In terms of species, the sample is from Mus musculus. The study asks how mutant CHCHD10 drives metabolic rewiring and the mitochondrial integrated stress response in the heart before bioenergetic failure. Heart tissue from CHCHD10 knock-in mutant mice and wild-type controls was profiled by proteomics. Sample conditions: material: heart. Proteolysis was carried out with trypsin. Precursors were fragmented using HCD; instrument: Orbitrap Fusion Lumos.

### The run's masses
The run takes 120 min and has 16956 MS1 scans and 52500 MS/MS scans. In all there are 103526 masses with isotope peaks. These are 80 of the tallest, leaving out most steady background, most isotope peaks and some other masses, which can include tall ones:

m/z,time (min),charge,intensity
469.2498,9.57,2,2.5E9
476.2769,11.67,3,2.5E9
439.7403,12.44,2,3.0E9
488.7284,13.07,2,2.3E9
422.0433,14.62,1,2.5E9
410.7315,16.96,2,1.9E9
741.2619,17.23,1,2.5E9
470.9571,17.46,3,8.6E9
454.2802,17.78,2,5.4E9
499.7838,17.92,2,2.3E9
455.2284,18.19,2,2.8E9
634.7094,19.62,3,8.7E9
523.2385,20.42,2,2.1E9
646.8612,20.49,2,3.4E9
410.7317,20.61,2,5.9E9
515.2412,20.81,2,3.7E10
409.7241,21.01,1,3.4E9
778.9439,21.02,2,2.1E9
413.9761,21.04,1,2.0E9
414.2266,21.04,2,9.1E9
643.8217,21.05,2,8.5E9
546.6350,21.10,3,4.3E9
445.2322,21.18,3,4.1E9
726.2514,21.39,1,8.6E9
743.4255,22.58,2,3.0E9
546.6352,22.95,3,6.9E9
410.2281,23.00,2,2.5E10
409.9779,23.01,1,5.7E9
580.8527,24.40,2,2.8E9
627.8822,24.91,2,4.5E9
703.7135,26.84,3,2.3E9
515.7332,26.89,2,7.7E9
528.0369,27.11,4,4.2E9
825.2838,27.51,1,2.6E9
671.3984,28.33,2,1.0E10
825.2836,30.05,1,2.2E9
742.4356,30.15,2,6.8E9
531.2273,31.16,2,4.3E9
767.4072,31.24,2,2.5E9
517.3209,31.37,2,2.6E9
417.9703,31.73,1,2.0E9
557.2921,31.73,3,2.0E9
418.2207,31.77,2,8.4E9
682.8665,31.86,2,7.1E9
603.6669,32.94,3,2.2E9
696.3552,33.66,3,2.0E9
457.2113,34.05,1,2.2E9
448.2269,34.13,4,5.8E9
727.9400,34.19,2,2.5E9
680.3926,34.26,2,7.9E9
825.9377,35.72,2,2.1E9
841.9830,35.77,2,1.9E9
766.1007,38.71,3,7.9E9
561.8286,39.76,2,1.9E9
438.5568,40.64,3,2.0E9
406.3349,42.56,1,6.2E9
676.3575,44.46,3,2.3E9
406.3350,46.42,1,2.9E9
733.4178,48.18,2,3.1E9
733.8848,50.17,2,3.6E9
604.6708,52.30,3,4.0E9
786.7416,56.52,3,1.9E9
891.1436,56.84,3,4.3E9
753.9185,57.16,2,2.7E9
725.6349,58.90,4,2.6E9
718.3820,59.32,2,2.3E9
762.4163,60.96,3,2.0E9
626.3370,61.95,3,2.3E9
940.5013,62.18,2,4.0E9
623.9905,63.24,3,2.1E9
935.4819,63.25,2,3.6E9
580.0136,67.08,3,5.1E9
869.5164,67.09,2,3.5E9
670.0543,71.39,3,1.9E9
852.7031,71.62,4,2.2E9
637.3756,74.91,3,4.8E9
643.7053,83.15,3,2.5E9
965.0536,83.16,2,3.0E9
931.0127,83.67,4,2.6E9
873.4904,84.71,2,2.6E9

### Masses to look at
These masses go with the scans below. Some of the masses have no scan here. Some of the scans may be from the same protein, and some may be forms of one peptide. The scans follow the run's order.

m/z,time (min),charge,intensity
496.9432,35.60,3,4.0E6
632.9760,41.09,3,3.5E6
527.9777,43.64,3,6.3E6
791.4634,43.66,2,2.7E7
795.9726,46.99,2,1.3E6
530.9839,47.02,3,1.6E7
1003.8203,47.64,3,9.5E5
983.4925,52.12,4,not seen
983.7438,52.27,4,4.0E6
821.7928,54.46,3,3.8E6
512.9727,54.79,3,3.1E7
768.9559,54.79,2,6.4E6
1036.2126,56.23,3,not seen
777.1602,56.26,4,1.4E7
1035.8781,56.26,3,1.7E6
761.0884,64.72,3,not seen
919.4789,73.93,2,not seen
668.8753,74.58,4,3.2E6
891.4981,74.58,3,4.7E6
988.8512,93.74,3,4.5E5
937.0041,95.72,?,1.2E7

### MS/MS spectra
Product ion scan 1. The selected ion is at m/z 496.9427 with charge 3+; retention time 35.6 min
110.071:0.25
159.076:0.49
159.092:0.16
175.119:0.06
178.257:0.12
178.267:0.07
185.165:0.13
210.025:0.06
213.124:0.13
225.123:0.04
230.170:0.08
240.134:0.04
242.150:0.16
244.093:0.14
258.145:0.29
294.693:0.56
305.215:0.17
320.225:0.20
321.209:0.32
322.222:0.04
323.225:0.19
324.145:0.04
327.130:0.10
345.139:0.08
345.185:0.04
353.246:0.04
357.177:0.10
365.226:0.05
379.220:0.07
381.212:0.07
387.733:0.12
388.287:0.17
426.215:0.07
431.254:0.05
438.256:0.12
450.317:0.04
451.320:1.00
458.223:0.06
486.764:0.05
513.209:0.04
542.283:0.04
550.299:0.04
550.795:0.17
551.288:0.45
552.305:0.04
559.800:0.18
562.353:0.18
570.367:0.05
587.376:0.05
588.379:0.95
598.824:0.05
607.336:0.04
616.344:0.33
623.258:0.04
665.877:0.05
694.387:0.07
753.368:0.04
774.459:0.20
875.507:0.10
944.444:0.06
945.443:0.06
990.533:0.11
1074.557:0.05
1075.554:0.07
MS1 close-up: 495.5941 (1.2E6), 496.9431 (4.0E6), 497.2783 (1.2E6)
Ions assigned:
y1	451.320
y2	588.379
y2²⁺	294.693
y3	774.459
y3²⁺	387.733
y4	875.507
y4²⁺	438.256
y5	990.533
y6²⁺	559.800
y7²⁺	616.344
y8²⁺	665.877
y9²⁺	694.387
b2	159.076
b3	258.145
y2-H2O	570.367
y3-NH3²⁺	379.220
y5-H2O²⁺	486.764
y6-H2O²⁺	550.795
y6-NH3²⁺	551.288
y7-H2O²⁺	607.336
b3-H2O	240.134
internal-IQ	242.150
internal-QD	244.093
internal-WH	324.145
internal-QDT-H2O	327.130
internal-QDT	345.139
internal-IQD	357.177
internal-IQDT	458.223
imm. H	110.071
imm. W	159.092
tag ion	305.215
Sequence: TGVIQDTWHK[TMTpro]
Estimated confidence: 99%

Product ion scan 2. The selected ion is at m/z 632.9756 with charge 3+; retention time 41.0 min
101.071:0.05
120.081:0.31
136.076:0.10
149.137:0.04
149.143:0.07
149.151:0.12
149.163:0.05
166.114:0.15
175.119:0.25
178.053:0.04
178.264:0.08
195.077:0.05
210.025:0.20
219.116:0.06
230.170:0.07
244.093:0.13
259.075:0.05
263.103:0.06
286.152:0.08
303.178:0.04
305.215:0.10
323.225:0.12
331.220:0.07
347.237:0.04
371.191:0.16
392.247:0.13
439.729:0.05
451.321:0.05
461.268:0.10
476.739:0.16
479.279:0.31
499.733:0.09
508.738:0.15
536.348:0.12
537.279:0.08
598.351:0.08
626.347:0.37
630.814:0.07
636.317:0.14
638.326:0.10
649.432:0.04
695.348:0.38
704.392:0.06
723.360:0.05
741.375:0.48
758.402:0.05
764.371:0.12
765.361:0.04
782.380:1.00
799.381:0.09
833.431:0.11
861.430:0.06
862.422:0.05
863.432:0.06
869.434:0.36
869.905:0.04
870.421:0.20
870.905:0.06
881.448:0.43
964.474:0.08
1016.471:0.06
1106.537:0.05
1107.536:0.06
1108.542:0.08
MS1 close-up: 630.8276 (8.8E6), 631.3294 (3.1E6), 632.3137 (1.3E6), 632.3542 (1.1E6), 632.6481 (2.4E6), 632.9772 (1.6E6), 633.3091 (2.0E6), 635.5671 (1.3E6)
Ions assigned:
y1	175.119
y2	303.178
y4	537.279
y5	638.326
y6	695.348
y7	782.380
y8	881.448
b1	392.247
b2	479.279
b3	626.347
b4	741.375
b5	869.434
b6	1016.471
y2-NH3	286.152
y7-H2O	764.371
y7-NH3	765.361
y8-H2O	863.432
b2-H2O	461.268
b4-H2O	723.360
a3	598.351
internal-DQ	244.093
internal-FD	263.103
imm. Q	101.071
imm. F	120.081
tag ion	305.215
Sequence: [TMTpro]-SSFDQM[Oxidation]VSGTSFQR
Estimated confidence: 99%

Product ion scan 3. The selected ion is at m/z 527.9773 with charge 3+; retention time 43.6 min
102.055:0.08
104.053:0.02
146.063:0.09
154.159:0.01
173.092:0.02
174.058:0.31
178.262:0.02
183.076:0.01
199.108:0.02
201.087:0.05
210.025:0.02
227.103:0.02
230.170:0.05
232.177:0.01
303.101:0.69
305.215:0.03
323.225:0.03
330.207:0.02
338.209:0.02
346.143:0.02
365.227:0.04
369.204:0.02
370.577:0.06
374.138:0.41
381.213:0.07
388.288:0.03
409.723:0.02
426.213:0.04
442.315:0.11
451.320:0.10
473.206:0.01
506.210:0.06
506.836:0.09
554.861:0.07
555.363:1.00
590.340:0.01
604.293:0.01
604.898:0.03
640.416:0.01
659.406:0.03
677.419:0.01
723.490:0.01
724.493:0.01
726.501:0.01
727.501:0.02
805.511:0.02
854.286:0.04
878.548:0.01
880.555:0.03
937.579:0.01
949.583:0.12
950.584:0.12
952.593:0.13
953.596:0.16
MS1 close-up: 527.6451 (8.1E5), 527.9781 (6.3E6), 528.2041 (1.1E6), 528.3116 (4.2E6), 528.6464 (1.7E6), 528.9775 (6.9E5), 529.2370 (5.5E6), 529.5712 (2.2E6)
Ions assigned:
y1	451.320
y2²⁺	442.315
y3²⁺	506.836
y4²⁺	555.363
y5²⁺	604.898
y6²⁺	640.416
b1	174.058
b2	303.101
b3	374.138
b4	473.206
a1	146.063
a3	346.143
internal-EA-CO	173.092
internal-EA-H2O	183.076
internal-PE-CO	199.108
internal-EA	201.087
internal-PE	227.103
internal-PEK[TMTpro]	659.406
imm. E	102.055
imm. M	104.053
tag ion	305.215
Sequence: [Acetyl]-MEAVPEK[TMTpro]K[TMTpro]
Estimated confidence: 99%

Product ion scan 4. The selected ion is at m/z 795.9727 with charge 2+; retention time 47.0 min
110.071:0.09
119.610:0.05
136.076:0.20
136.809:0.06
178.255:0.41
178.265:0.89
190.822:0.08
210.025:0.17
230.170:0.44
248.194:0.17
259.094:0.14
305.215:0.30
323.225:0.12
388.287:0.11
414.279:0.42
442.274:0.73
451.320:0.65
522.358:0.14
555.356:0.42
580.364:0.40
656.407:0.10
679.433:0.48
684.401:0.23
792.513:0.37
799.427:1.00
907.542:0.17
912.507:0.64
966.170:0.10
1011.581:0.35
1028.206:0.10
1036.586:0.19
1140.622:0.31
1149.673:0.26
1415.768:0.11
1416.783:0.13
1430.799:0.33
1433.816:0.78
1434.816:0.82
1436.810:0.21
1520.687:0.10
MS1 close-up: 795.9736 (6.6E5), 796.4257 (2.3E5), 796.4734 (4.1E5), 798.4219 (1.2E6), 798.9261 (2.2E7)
Ions assigned:
y1	451.320
y2	580.364
y3	679.433
y4	792.513
y5	907.542
y6	1036.586
y7	1149.673
b1	442.274
b2	555.356
b3	684.401
b4	799.427
b5	912.507
b6	1011.581
b7	1140.622
a1	414.279
a3	656.407
imm. H	110.071
tag ion	305.215
Sequence: [TMTpro]-HLEDIVEK[TMTpro]
Estimated confidence: 99%

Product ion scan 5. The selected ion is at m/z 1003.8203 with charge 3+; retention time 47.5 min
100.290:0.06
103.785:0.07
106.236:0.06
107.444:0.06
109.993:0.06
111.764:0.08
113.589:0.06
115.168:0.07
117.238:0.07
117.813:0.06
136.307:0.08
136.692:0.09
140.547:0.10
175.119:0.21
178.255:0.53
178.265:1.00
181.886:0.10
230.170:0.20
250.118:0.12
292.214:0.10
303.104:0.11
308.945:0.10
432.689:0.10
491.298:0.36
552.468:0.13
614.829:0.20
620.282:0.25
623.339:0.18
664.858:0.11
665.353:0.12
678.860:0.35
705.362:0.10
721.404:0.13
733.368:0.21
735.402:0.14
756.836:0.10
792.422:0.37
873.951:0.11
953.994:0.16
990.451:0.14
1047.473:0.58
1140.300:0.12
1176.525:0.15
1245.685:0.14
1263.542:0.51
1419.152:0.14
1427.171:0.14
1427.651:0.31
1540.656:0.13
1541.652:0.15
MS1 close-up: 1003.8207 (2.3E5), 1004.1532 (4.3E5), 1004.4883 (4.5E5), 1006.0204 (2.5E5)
Ions assigned:
y1	175.119
y5	620.282
y6	733.368
y8	990.451
y9	1047.473
y10	1176.525
y11	1263.542
y13	1540.656
b3²⁺	491.298
b5²⁺	614.829
b6²⁺	678.860
b7²⁺	735.402
b8²⁺	792.422
b9²⁺	873.951
y13 M+1	1541.652
Sequence: [TMTpro]-K[TMTpro]EDSC[Carbamidomethyl]QLNYSEGPC[Carbamidomethyl]LGMQER
Estimated confidence: 99%

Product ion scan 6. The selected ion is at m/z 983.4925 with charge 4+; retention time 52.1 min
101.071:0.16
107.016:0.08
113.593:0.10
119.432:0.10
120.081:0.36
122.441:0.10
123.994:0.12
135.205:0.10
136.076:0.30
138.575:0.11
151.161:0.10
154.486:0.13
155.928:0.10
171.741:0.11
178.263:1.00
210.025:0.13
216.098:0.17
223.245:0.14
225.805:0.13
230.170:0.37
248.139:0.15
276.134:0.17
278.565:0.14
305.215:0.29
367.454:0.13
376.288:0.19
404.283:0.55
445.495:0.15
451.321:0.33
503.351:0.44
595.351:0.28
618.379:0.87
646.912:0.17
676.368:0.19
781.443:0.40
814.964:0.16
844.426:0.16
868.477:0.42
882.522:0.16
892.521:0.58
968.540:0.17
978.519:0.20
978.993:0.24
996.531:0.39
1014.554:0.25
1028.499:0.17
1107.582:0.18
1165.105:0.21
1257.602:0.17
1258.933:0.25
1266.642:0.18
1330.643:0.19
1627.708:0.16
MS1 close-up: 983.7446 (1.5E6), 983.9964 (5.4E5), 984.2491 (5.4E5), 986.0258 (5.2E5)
Ions assigned:
y1	451.321
y7²⁺	646.912
y11²⁺	892.521
y11³⁺	595.351
y13²⁺	1014.554
y15²⁺	1107.582
y16²⁺	1165.105
y18³⁺	844.426
y19²⁺	1330.643
b1	404.283
b2	503.351
b3	618.379
b4	781.443
b5	868.477
b6	996.531
b6-H2O	978.519
a1	376.288
a6	968.540
prec-H2O⁴⁺	978.993
internal-SQ	216.098
internal-QF-CO	248.139
internal-QF	276.134
imm. Q	101.071
imm. F	120.081
imm. Y	136.076
tag ion	305.215
Sequence: [TMTpro]-VVDYSQFQESDDADEDYGRDSGPPAK[TMTpro]K[TMTpro]
Estimated confidence: 99%

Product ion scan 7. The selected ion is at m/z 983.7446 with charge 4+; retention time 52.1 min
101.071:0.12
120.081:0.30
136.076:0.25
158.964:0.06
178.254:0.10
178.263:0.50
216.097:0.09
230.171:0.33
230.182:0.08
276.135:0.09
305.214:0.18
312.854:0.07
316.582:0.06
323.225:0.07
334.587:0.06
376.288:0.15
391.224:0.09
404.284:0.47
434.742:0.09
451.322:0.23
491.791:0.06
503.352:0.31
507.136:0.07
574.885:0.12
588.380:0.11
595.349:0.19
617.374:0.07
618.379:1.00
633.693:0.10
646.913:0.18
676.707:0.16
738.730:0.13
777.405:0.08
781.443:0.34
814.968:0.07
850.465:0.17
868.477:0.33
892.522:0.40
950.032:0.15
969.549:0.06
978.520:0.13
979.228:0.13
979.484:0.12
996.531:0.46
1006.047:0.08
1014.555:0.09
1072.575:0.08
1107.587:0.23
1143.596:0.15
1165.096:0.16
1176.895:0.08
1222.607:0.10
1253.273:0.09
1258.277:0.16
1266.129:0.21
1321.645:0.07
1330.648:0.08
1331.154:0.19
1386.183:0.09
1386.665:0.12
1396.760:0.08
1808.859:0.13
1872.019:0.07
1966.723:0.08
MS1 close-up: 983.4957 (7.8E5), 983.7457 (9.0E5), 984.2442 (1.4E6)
Ions assigned:
y1	451.322
y5²⁺	574.885
y7²⁺	646.913
y11²⁺	892.522
y11³⁺	595.349
y12²⁺	950.032
y12³⁺	633.693
y13²⁺	1014.555
y13³⁺	676.707
y15²⁺	1107.587
y15³⁺	738.730
y16²⁺	1165.096
y17²⁺	1222.607
y18²⁺	1266.129
y19²⁺	1330.648
b1	404.284
b2	503.352
b3	618.379
b4	781.443
b5	868.477
b6	996.531
b7	1143.596
y13-NH3²⁺	1006.047
y19-H2O²⁺	1321.645
y20-NH3²⁺	1386.183
b5-H2O	850.465
b6-H2O	978.520
a1	376.288
prec-NH3⁴⁺	979.228
internal-SQ	216.097
internal-QF	276.135
imm. Q	101.071
imm. F	120.081
imm. Y	136.076
tag ion	305.214
prec-NH3⁴⁺ M+1	979.484
y19²⁺ M+1	1331.154
Sequence: [TMTpro]-VVDYSQFQESDDADEDYGRDSGPPAK[TMTpro]K[TMTpro] selected as M+1
Estimated confidence: 99%

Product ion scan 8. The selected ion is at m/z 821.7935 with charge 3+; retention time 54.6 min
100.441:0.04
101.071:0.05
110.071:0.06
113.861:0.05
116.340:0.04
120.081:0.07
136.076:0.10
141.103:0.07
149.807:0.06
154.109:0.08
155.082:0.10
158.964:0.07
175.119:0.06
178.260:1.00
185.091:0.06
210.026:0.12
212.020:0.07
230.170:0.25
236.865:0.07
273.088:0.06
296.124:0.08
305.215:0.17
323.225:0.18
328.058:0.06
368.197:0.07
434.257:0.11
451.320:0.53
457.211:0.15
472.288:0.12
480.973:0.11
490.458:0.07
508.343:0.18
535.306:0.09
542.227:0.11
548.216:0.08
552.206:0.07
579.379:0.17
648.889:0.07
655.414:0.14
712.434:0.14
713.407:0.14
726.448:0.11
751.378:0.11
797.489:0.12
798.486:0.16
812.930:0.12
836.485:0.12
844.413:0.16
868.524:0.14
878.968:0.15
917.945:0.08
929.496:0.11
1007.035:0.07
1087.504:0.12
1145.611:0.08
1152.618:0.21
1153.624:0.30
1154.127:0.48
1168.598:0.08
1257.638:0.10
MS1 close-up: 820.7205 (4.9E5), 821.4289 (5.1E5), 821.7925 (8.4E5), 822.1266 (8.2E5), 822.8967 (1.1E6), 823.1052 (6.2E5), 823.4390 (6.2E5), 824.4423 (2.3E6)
Ions assigned:
y1	451.320
y2	579.379
y4	836.485
b1	434.257
b2	535.306
b4	751.378
b6²⁺	648.889
b7²⁺	713.407
b10²⁺	878.968
b12²⁺	1007.035
imm. Q	101.071
tag ion	305.215
Sequence: [TMTpro]-ETSELK[TMTpro]EAMEQQK[TMTpro]
Estimated confidence: 99%

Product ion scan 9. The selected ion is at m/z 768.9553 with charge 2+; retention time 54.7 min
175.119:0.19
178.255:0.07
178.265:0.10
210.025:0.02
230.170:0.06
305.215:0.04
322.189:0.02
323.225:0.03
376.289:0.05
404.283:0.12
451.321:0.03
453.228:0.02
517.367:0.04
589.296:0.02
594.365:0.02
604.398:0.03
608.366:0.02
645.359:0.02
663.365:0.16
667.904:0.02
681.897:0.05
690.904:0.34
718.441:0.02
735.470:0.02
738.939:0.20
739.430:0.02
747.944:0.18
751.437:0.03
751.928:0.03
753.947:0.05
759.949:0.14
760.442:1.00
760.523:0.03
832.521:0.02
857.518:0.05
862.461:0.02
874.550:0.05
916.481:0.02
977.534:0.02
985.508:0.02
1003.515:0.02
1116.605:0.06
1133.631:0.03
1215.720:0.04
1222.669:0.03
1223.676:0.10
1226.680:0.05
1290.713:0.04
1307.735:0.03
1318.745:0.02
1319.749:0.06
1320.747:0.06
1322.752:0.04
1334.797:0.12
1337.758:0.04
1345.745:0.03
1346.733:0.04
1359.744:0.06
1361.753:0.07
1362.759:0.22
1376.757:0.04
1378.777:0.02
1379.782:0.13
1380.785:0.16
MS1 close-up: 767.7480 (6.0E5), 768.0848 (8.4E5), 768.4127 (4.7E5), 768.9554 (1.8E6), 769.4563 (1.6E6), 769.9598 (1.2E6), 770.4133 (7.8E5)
Ions assigned:
y1	175.119
y2	322.189
y3	453.228
y5	663.365
y9	1133.631
b1	404.283
b2	517.367
b3	604.398
b4	718.441
b5	874.550
b8	1215.720
b8²⁺	608.366
b9²⁺	681.897
y7-NH3	916.481
y8-NH3	1003.515
y9-NH3	1116.605
b5-NH3	857.518
a1	376.289
prec-H2O²⁺	759.949
prec-NH3²⁺	760.442
tag ion	305.215
Sequence: [TMTpro]-VLSNRPIMFR
Estimated confidence: 99%

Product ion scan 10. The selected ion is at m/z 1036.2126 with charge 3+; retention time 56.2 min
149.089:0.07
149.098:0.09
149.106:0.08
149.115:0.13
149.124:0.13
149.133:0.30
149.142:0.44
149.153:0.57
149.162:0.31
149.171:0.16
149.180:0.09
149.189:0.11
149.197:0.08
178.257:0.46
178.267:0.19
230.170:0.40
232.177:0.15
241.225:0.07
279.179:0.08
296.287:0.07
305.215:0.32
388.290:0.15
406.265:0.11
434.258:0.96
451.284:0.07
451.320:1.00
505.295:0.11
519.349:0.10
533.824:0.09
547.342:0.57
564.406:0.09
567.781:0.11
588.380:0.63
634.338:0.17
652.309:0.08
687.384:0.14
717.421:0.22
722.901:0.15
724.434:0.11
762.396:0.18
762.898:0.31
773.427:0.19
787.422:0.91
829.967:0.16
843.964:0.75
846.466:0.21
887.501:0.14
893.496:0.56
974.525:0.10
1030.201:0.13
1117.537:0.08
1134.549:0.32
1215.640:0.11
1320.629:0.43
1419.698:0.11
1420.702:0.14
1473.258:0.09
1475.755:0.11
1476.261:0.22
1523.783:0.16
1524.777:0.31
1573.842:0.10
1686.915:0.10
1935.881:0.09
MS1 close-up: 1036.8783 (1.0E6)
Ions assigned:
y1	451.320
y2	588.380
y3	717.421
y4	846.466
y5	974.525
y6	1134.549
y6²⁺	567.781
y7	1320.629
y8	1419.698
b1	434.258
b2	505.295
b3	634.338
b4²⁺	533.824
b7²⁺	687.384
b8²⁺	722.901
b9	1573.842
b9²⁺	787.422
b10	1686.915
b10²⁺	843.964
b11²⁺	893.496
y6-NH3	1117.537
y7-NH3²⁺	652.309
a1	406.265
prec-NH3³⁺	1030.201
tag ion	305.215
y8 M+1	1420.702
Sequence: [TMTpro]-EAEK[TMTpro]YSGAELVWC[Carbamidomethyl]QEEHK[TMTpro] selected as M+1
Estimated confidence: 99%

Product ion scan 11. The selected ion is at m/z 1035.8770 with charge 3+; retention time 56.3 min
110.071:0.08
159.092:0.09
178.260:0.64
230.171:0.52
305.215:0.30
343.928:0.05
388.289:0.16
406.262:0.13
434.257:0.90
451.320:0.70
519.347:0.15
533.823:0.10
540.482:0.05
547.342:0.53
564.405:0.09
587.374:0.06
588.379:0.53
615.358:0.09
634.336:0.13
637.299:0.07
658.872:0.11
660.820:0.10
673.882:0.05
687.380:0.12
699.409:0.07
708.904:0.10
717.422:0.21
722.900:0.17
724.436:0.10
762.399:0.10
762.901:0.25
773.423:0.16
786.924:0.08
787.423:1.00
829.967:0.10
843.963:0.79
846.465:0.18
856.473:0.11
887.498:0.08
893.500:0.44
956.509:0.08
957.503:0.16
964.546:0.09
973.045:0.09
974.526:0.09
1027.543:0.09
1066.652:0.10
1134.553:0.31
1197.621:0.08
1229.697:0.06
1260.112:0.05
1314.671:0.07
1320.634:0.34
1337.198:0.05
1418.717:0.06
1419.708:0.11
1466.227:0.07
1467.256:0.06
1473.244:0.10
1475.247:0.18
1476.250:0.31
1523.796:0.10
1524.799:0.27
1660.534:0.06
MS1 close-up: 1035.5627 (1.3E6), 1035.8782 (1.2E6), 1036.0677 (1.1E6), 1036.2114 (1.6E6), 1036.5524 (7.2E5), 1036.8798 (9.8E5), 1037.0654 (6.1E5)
Ions assigned:
y1	451.320
y2	588.379
y3	717.422
y4	846.465
y5	974.526
y6	1134.553
y7	1320.634
y7²⁺	660.820
y8	1419.708
b1	434.257
b3	634.336
b4²⁺	533.823
b5	1229.697
b5²⁺	615.358
b6²⁺	658.872
b7²⁺	687.380
b8²⁺	722.900
b9²⁺	787.423
b10²⁺	843.963
b11²⁺	893.500
y3-H2O	699.409
y5-H2O	956.509
y5-NH3	957.503
a1	406.262
imm. H	110.071
imm. W	159.092
tag ion	305.215
Sequence: [TMTpro]-EAEK[TMTpro]YSGAELVWC[Carbamidomethyl]QEEHK[TMTpro]
Estimated confidence: 99%

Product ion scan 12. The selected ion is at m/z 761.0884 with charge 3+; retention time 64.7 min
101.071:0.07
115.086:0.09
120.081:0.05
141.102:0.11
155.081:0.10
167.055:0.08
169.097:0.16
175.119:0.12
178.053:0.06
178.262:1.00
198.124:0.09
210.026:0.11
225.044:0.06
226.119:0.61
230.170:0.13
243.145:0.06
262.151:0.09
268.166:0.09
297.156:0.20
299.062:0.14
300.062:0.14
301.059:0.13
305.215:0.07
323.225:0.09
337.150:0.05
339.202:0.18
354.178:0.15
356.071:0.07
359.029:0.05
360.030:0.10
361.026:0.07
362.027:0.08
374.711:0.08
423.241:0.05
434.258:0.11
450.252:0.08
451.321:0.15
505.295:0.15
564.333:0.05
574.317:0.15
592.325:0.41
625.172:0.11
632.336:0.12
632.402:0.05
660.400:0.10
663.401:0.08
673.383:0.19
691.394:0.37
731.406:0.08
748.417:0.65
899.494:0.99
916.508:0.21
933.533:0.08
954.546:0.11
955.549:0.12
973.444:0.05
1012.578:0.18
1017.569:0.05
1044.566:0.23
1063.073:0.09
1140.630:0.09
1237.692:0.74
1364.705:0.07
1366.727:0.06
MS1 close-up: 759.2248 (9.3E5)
Ions assigned:
y1	175.119
y2	262.151
y5	632.336
y6	731.406
y8	899.494
y8²⁺	450.252
y9	1012.578
y10	1140.630
y11	1237.692
b1	434.258
b2	505.295
b3	592.325
b4	691.394
b5	748.417
b7	916.508
b8	1044.566
b3-H2O	574.317
b4-H2O	673.383
a3	564.333
a4	663.401
internal-PA-CO	141.102
internal-GP	155.081
internal-PA	169.097
internal-QP-CO	198.124
internal-QP	226.119
internal-PAV	268.166
internal-PAQ	297.156
internal-PQL	339.202
internal-QPQ	354.178
imm. Q	101.071
tag ion	305.215
Sequence: [TMTpro]-EASVGPAQPQLPAVLQESR
Estimated confidence: 99%

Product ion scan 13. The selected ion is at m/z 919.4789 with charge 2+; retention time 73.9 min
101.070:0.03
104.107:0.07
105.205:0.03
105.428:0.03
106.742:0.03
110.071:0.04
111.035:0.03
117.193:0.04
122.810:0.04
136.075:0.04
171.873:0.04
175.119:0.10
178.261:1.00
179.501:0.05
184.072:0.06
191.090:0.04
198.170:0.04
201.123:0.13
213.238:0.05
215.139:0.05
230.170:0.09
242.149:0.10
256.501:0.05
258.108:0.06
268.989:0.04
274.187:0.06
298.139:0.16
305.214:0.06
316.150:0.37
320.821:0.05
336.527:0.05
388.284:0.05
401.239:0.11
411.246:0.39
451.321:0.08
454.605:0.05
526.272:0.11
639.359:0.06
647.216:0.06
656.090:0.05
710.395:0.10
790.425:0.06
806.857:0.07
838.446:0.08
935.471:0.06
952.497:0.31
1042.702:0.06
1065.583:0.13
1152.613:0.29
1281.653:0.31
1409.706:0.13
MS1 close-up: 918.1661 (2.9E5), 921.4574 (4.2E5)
Ions assigned: none made
Sequence: unknown

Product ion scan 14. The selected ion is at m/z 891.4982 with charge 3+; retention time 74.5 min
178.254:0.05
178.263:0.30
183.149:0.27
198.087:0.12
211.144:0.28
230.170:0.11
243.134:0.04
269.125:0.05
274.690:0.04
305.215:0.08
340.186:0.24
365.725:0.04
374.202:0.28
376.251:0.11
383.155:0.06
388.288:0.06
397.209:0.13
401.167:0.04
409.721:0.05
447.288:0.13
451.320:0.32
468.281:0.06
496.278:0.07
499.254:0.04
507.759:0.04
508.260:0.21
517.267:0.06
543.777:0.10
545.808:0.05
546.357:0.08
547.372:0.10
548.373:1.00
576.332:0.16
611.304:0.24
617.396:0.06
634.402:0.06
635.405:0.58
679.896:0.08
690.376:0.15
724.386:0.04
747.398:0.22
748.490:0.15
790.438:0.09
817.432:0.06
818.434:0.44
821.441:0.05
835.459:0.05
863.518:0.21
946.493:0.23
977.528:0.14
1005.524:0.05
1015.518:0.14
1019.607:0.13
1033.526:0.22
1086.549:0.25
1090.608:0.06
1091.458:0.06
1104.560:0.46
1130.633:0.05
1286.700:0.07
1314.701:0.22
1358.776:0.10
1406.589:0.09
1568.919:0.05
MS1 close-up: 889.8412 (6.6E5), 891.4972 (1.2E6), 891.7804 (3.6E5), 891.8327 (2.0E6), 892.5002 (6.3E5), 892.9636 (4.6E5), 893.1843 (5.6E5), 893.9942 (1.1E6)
Ions assigned:
y1	451.320
y2	548.373
y2²⁺	274.690
y3	635.405
y4	748.490
y5	863.518
y7	1019.607
y10	1358.776
y10²⁺	679.896
y12	1568.919
b1	376.251
b2	447.288
b3	576.332
b4	690.376
b5	747.398
b6	818.434
b7	946.493
b8	1033.526
b9	1104.560
b11	1314.701
y3-H2O	617.396
y8-H2O	1130.633
b8-H2O	1015.518
b9-H2O	1086.549
a6	790.438
a8	1005.524
a11	1286.700
internal-PL-CO	183.149
internal-PL	211.144
internal-LE	243.134
internal-PLE	340.186
internal-PLEG	397.209
internal-EGVD	401.167
internal-PLEGV	496.278
internal-PLEGVD	611.304
tag ion	305.215
Sequence: [TMTpro]-AAENGAQSAPLPLEGVDISPK[TMTpro]
Estimated confidence: 99%

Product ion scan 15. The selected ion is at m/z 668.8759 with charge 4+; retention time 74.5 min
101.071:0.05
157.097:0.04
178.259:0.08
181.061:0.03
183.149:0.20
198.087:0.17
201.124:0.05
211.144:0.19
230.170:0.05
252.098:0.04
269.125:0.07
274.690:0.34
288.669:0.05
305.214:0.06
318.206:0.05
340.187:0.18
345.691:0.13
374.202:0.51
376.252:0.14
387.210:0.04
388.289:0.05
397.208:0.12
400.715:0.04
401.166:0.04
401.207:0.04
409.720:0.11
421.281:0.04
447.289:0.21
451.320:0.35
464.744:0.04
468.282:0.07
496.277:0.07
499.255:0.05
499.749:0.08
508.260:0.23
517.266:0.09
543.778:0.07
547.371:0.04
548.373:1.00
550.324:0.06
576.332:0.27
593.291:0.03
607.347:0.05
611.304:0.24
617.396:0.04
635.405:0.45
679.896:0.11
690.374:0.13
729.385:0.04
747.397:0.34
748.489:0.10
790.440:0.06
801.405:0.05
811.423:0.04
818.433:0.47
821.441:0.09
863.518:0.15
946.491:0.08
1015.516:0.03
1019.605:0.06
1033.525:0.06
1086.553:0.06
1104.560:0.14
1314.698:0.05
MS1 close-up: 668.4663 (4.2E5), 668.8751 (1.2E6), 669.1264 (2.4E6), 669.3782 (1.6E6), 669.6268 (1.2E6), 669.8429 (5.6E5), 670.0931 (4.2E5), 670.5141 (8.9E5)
The same neutral mass as scan 14, at another charge and at about the same time. Shared peaks include scan 14's y1, y2, y2²⁺, y3, y4, y5, y7 and y10²⁺.
Ions assigned:
y1	451.320
y2	548.373
y2²⁺	274.690
y3	635.405
y3²⁺	318.206
y4	748.489
y5	863.518
y7	1019.605
y10²⁺	679.896
b1	376.252
b2	447.289
b3	576.332
b4	690.374
b5	747.397
b6	818.433
b7	946.491
b8	1033.525
b9	1104.560
b11	1314.698
y3-H2O	617.396
b5-H2O	729.385
b6-NH3	801.405
b8-H2O	1015.516
b9-H2O	1086.553
a6	790.440
internal-GV	157.097
internal-PL-CO	183.149
internal-IS	201.124
internal-PL	211.144
internal-PLE	340.187
internal-PLEG	397.208
internal-EGVD	401.166
internal-PLPL	421.281
internal-PLEGV	496.277
internal-PLPLE	550.324
internal-PLPLEG	607.347
internal-PLEGVD	611.304
imm. Q	101.071
tag ion	305.214
Sequence: [TMTpro]-AAENGAQSAPLPLEGVDISPK[TMTpro]
Estimated confidence: 99%

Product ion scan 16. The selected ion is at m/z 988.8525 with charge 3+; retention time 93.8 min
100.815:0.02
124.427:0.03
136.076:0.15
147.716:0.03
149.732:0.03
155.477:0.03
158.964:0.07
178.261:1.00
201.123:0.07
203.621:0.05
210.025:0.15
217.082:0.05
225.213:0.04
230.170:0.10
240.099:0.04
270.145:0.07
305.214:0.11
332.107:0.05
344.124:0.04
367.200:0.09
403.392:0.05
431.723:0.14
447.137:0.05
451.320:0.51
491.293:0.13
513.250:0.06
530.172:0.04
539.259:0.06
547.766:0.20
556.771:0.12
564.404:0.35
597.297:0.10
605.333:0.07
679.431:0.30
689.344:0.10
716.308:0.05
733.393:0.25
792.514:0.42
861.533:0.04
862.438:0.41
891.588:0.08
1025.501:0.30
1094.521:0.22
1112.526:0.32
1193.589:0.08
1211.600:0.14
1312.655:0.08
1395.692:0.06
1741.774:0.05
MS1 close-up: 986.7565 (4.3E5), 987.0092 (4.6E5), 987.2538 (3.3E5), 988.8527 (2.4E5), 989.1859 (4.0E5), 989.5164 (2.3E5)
Ions assigned:
y1	451.320
y2	564.404
y3	679.431
y4	792.514
y5	891.588
b1	491.293
b3	605.333
b4	733.393
b5	862.438
b6	1025.501
b7	1112.526
b8	1211.600
b9	1312.655
b7-H2O	1094.521
b8-H2O	1193.589
b10-H2O	1395.692
internal-VT	201.123
internal-SE	217.082
internal-SED	332.107
internal-SEDD	447.137
imm. Y	136.076
tag ion	305.214
Sequence: [TMTpro]-WGGQEYSVTTLSEDDTVLDLK[TMTpro]
Estimated confidence: 99%

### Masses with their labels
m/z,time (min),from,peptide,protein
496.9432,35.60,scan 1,TGVIQDTWHK[TMTpro],Rrbp1
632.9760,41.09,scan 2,[TMTpro]-SSFDQM[Oxidation]VSGTSFQR,Ogdhl
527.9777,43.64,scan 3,[Acetyl]-MEAVPEK[TMTpro]K[TMTpro],Rpl7
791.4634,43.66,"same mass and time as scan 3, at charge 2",[Acetyl]-MEAVPEK[TMTpro]K[TMTpro],Rpl7
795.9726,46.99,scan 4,[TMTpro]-HLEDIVEK[TMTpro],Rrbp1
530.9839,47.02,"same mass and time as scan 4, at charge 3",[TMTpro]-HLEDIVEK[TMTpro],Rrbp1
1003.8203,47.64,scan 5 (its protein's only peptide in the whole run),[TMTpro]-K[TMTpro]EDSC[Carbamidomethyl]QLNYSEGPC[Carbamidomethyl]LGMQER,Ambp (rests on one peptide)
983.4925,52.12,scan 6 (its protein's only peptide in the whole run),[TMTpro]-VVDYSQFQESDDADEDYGRDSGPPAK[TMTpro]K[TMTpro],Nucks1 (rests on one peptide)
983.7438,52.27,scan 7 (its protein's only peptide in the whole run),[TMTpro]-VVDYSQFQESDDADEDYGRDSGPPAK[TMTpro]K[TMTpro] selected as M+1,Nucks1 (rests on one peptide)
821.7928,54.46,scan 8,[TMTpro]-ETSELK[TMTpro]EAMEQQK[TMTpro],Rrbp1
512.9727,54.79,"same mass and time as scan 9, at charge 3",[TMTpro]-VLSNRPIMFR,G3bp1
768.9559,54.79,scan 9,[TMTpro]-VLSNRPIMFR,G3bp1
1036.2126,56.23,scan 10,[TMTpro]-EAEK[TMTpro]YSGAELVWC[Carbamidomethyl]QEEHK[TMTpro] selected as M+1,Ogdhl
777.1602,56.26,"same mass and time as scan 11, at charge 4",[TMTpro]-EAEK[TMTpro]YSGAELVWC[Carbamidomethyl]QEEHK[TMTpro],Ogdhl
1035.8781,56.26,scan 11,[TMTpro]-EAEK[TMTpro]YSGAELVWC[Carbamidomethyl]QEEHK[TMTpro],Ogdhl
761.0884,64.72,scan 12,[TMTpro]-EASVGPAQPQLPAVLQESR,Ogdhl
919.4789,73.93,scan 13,unknown,-
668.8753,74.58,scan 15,[TMTpro]-AAENGAQSAPLPLEGVDISPK[TMTpro],Fkbp4
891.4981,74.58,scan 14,[TMTpro]-AAENGAQSAPLPLEGVDISPK[TMTpro],Fkbp4
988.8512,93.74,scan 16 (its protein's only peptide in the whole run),[TMTpro]-WGGQEYSVTTLSEDDTVLDLK[TMTpro],Ublcp1 (rests on one peptide)
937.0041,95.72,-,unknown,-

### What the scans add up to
- Scans 1, 4 and 8: 3 peptides of Ribosome-binding protein 1 (Rrbp1, Q99PL5). These scans cover residues 881-890, 1202-1214 and 1375-1382 of its 1605 residues.
- Scans 2, 10, 11 and 12: 3 peptides of 2-oxoglutarate dehydrogenase-like, mitochondrial (Ogdhl, E9Q7L0). These scans cover residues 80-98, 875-888 and 949-966 of its 1029 residues.